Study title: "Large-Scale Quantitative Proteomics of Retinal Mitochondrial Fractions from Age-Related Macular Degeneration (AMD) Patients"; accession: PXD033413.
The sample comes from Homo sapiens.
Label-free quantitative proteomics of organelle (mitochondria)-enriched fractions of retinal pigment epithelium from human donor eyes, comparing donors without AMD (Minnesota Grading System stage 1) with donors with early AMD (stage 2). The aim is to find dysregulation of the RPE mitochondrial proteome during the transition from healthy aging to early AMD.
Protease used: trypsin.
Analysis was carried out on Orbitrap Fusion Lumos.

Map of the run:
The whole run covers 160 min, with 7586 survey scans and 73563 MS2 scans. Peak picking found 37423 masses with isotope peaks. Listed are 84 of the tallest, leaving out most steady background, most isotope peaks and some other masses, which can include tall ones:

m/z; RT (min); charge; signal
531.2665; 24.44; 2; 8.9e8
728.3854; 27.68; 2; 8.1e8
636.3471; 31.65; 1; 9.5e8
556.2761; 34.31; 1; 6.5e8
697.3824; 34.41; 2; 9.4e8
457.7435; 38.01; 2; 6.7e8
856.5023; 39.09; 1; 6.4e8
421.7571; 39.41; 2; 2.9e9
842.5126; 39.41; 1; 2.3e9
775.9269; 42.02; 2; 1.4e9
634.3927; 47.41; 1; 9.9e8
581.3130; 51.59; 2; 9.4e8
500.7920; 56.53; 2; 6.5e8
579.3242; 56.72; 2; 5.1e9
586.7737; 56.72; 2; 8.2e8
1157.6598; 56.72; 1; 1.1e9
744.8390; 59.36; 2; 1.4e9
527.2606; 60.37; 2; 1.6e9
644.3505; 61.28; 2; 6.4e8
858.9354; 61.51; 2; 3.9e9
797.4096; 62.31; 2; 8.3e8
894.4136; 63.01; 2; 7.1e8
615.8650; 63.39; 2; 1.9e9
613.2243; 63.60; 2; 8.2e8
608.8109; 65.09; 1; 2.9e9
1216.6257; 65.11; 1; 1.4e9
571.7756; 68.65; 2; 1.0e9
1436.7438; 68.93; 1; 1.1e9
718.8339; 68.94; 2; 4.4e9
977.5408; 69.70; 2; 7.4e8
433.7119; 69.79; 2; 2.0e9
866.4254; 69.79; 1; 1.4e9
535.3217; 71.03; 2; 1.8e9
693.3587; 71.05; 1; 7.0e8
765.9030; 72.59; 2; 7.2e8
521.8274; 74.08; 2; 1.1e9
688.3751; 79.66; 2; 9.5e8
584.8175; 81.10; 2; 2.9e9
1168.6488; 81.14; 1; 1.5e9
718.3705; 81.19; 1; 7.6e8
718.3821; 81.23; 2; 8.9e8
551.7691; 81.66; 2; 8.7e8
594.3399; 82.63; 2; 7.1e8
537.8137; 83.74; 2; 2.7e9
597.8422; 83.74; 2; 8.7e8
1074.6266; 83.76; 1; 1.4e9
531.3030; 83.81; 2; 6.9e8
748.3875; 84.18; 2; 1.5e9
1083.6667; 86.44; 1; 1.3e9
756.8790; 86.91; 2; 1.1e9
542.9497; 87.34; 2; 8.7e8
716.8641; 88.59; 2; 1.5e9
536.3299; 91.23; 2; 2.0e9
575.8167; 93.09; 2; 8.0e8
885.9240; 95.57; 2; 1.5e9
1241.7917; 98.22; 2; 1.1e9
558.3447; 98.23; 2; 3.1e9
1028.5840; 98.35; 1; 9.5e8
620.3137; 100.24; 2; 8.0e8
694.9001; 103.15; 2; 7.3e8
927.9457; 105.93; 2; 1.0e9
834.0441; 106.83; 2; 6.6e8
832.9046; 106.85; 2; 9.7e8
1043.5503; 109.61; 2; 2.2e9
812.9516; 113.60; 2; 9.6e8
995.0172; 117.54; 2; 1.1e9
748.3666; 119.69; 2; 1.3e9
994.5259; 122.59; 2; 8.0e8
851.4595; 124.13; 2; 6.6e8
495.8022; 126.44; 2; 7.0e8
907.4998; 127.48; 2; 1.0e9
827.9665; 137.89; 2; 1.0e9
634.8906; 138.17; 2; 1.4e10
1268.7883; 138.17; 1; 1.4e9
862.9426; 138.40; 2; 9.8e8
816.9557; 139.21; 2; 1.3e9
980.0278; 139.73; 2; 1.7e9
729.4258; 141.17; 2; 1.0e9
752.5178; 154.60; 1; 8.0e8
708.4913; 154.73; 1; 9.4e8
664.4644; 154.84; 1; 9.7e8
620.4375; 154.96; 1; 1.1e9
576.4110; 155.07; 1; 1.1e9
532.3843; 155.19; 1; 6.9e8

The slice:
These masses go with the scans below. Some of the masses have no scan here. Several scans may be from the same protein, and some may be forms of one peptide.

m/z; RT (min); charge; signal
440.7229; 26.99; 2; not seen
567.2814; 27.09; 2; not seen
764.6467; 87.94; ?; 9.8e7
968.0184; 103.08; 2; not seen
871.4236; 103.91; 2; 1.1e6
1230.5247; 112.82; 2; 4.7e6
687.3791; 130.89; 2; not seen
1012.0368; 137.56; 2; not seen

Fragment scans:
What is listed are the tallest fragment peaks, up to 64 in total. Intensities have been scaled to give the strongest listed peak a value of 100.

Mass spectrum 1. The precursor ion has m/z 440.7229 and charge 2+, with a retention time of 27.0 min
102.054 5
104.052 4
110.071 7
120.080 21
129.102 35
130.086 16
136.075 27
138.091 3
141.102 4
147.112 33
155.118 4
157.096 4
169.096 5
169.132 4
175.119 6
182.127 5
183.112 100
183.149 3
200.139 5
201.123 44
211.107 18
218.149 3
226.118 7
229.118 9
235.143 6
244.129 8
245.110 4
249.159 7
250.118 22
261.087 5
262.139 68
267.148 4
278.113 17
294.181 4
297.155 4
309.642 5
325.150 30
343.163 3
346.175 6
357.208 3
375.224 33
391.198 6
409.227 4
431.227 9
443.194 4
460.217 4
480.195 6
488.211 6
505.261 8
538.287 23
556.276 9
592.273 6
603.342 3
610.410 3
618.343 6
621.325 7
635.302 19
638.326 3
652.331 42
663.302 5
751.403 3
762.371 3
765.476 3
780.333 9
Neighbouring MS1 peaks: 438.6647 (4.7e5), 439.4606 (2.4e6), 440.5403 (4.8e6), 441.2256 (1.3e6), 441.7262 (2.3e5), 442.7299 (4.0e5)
Hits:
  EVNYIDK - very high, 99%
Protein: Quinone oxidoreductase (CRYZ, Q08257)
Fragment matches:
147.112  y1
262.139  y2
375.224  y3
538.287  y4
652.331  y5
751.403  y6
229.118  b2
343.163  b3
129.102  y1-H2O
130.086  y1-NH3
244.129  y2-H2O
245.110  y2-NH3
357.208  y3-H2O
635.302  y5-NH3
211.107  b2-H2O
325.150  b3-H2O
488.211  b4-H2O
102.054  a1
201.123  a2
250.118  internal NY-CO
278.113  internal NY
391.198  internal NYI
136.075  Y immonium

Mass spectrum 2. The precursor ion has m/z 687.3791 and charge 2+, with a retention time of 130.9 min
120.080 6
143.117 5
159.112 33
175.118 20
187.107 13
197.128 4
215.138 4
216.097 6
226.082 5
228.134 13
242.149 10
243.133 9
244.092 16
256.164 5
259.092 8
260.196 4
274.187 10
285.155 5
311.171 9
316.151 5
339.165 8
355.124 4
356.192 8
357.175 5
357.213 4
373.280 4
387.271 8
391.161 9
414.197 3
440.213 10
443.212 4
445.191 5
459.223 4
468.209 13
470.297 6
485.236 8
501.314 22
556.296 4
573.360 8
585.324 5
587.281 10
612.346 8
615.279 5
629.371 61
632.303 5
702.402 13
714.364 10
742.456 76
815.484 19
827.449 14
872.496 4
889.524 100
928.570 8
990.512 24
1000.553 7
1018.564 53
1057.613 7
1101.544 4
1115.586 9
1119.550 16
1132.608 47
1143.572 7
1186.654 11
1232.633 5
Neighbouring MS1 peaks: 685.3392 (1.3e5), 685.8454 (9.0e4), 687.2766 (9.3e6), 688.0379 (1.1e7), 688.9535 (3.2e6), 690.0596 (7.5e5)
Hits:
  AGLNEFIQNLVR - very high, 99%
Protein: Serine/threonine-protein kinase Sgk3 (SGK3, Q96BR1)
Fragment matches:
175.118  y1
274.187  y2
387.271  y3
501.314  y4
629.371  y5
742.456  y6
889.524  y7
1018.564  y8
1132.608  y9
242.149  b3
356.192  b4
485.236  b5
632.303  b6
612.346  y5-NH3
872.496  y7-NH3
1000.553  y8-H2O
1115.586  y9-NH3
339.165  b4-NH3
468.209  b5-NH3
615.279  b6-NH3
216.097  internal NE-CO
226.082  internal NE-H2O
228.134  internal LN
244.092  internal NE
285.155  internal GLN
357.175  internal LNE
391.161  internal NEF
414.197  internal GLNE
120.080  F immonium
Probable second peptide in the scan: SVEELLEAELLK, 2+, precursor 686.88. Ions: b2 187.107, y2 260.196, b3 316.151, y3 373.280, b4 445.191, y5 573.360, y6 702.402, y7 815.484, y8 928.570, y9 1057.613, y10 1186.654

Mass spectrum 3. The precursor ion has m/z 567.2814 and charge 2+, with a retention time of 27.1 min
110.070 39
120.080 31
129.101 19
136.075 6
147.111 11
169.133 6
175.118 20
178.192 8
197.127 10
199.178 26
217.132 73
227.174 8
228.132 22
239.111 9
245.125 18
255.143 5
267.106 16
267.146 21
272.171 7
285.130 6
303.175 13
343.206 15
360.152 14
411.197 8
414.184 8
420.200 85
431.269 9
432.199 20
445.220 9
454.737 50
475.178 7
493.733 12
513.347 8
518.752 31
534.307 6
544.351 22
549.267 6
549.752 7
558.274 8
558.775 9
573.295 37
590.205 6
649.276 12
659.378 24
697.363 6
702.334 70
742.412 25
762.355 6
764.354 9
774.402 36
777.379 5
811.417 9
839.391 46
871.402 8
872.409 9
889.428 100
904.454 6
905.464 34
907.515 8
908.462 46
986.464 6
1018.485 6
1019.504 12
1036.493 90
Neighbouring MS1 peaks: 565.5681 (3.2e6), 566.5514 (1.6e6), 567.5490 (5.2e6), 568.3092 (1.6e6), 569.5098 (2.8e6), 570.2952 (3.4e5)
Hits:
  PFDDDLKQR - very high, 99%
Protein: Long-chain-fatty-acid--CoA ligase 5 (ACSL5, Q9ULC5)
Fragment matches:
175.118  y1
303.175  y2
431.269  y3
544.351  y4
659.378  y5
774.402  y6
889.428  y7
445.220  y7^2
1036.493  y8
518.752  y8^2
245.125  b2
360.152  b3
475.178  b4
590.205  b5
872.409  y7-NH3
1018.485  y8-H2O
217.132  a2
558.274  prec-H2O^2
120.080  F immonium
558.775  prec-H2O^2 M+1

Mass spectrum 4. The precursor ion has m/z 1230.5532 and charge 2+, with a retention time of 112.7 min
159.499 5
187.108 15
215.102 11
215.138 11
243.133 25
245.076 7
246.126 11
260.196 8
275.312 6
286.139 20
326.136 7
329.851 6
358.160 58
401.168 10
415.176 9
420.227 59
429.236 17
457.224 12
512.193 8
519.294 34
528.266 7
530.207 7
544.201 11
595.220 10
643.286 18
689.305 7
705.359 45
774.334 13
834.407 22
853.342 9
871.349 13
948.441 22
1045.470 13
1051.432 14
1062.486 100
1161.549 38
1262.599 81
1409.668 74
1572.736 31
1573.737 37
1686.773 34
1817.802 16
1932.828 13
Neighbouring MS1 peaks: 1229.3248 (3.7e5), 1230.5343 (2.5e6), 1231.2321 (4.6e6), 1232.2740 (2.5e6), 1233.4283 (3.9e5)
Hits:
  LEDVADMNYFTVNNEGEVC(cam)IK - very high, 99%
Protein: Long-chain-fatty-acid--CoA ligase 5 (ACSL5, Q9ULC5)
Fragment matches:
260.196  y2
420.227  y3
519.294  y4
705.359  y6
834.407  y7
948.441  y8
1062.486  y9
1161.549  y10
1262.599  y11
1409.668  y12
1572.736  y13
1686.773  y14
1817.802  y15
1932.828  y16
243.133  b2
358.160  b3
457.224  b4
528.266  b5
643.286  b6
774.334  b7
1051.432  b9
1045.470  y9-NH3
871.349  b8-NH3
215.138  a2
429.236  a4
187.108  internal DV-CO
215.102  internal DV
245.076  internal ED
286.139  internal DVA
401.168  internal DVAD
1573.737  y13 M+1

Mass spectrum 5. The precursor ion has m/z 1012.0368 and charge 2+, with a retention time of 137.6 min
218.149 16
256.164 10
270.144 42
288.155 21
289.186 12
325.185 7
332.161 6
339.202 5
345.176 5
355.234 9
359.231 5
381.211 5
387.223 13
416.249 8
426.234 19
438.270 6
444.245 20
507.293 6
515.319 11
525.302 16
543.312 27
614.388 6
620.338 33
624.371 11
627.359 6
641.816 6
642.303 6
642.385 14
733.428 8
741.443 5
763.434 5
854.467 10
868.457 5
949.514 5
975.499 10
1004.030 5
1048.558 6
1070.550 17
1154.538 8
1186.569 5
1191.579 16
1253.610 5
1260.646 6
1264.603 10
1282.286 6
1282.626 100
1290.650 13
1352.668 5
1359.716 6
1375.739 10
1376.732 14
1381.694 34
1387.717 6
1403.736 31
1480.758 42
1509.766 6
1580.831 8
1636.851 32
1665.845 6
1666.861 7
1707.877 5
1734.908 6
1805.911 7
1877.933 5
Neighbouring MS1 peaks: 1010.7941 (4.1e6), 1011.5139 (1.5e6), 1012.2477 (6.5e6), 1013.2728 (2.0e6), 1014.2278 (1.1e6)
Hits:
  SSLVGVVVPDTDVLPSFAAK and a sodium ion in place of a proton (+21.982 Da), position not fixed by the fragments - high, 90%
Protein: Long-chain-fatty-acid--CoA ligase 5 (ACSL5, Q9ULC5)
Fragment matches:
218.149  y2
289.186  y3
620.338  y6
733.428  y7
1048.558  y10
1282.626  y12
641.816  y12^2
1381.694  y13
1480.758  y14
1636.851  y16
868.457  y17^2
288.155  b3
387.223  b4
444.245  b5
543.312  b6
642.385  b7
741.443  b8
975.499  b10
1191.579  b12
1290.650  b13
1403.736  b14
1805.911  b18
1264.603  y12-H2O
270.144  b3-H2O
426.234  b5-H2O
525.302  b6-H2O
624.371  b7-H2O
359.231  a4
416.249  a5
515.319  a6
614.388  a7
1375.739  a14
256.164  internal VGV
332.161  internal PSF
355.234  internal VGVV
1376.732  a14 M+1

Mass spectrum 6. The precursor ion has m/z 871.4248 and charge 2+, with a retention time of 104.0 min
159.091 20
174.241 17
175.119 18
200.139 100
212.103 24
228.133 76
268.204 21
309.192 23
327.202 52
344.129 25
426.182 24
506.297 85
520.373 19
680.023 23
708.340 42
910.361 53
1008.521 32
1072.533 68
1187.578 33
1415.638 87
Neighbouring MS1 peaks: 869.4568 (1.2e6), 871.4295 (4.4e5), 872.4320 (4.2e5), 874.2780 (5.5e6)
Hits:
  NLVPMDPN(-nh3)GLSDPYVK - very low, 35%
Protein: Protein kinase C beta type (PRKCB, P05771), if the peptide is right
Fragment matches:
506.297  y4
1072.533  y10
1187.578  y11
1415.638  y13
708.340  y13^2
228.133  b2
327.202  b3
309.192  b3-H2O
200.139  a2
344.129  internal PMD

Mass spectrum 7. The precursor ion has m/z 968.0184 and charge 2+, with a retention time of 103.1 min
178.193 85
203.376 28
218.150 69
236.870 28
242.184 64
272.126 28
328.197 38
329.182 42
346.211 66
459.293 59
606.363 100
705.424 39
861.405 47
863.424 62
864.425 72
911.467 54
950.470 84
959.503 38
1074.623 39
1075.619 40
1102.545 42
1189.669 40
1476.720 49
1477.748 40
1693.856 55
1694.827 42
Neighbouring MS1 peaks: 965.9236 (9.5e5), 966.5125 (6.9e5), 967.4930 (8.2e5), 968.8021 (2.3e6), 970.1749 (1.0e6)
Hits:
  IKNDFQN(deam)LQQVFLQAK - high, 95%
Protein: Collectin-12 (COLEC12, Q5KU26)
Fragment matches:
218.150  y2
346.211  y3
459.293  y4
606.363  y5
705.424  y6
1074.623  y9
1189.669  y10
1693.856  y14
911.467  y15^2
242.184  b2
861.405  b7
1102.545  b9
1476.720  b12
328.197  y3-H2O
329.182  y3-NH3
959.503  prec-NH3^2
1075.619  y9 M+1

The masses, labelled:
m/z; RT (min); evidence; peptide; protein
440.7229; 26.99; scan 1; EVNYIDK; CRYZ
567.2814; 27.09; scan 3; PFDDDLKQR; ACSL5
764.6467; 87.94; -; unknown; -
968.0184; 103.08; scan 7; IKNDFQN(deam)LQQVFLQAK; COLEC12
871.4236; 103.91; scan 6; NLVPMDPN(-nh3)GLSDPYVK (only a guess); PRKCB, if the peptide is right
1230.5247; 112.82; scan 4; LEDVADMNYFTVNNEGEVC(cam)IK; ACSL5
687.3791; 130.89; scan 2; AGLNEFIQNLVR; SGK3
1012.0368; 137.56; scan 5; SSLVGVVVPDTDVLPSFAAK and a sodium ion in place of a proton (+21.982 Da), position not fixed by the fragments; ACSL5

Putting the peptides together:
- Scans 3, 4 and 5: 3 peptides of Long-chain-fatty-acid--CoA ligase 5 (ACSL5, Q9ULC5). These scans cover residues 214-222, 476-496 and 580-599 of its 683 residues.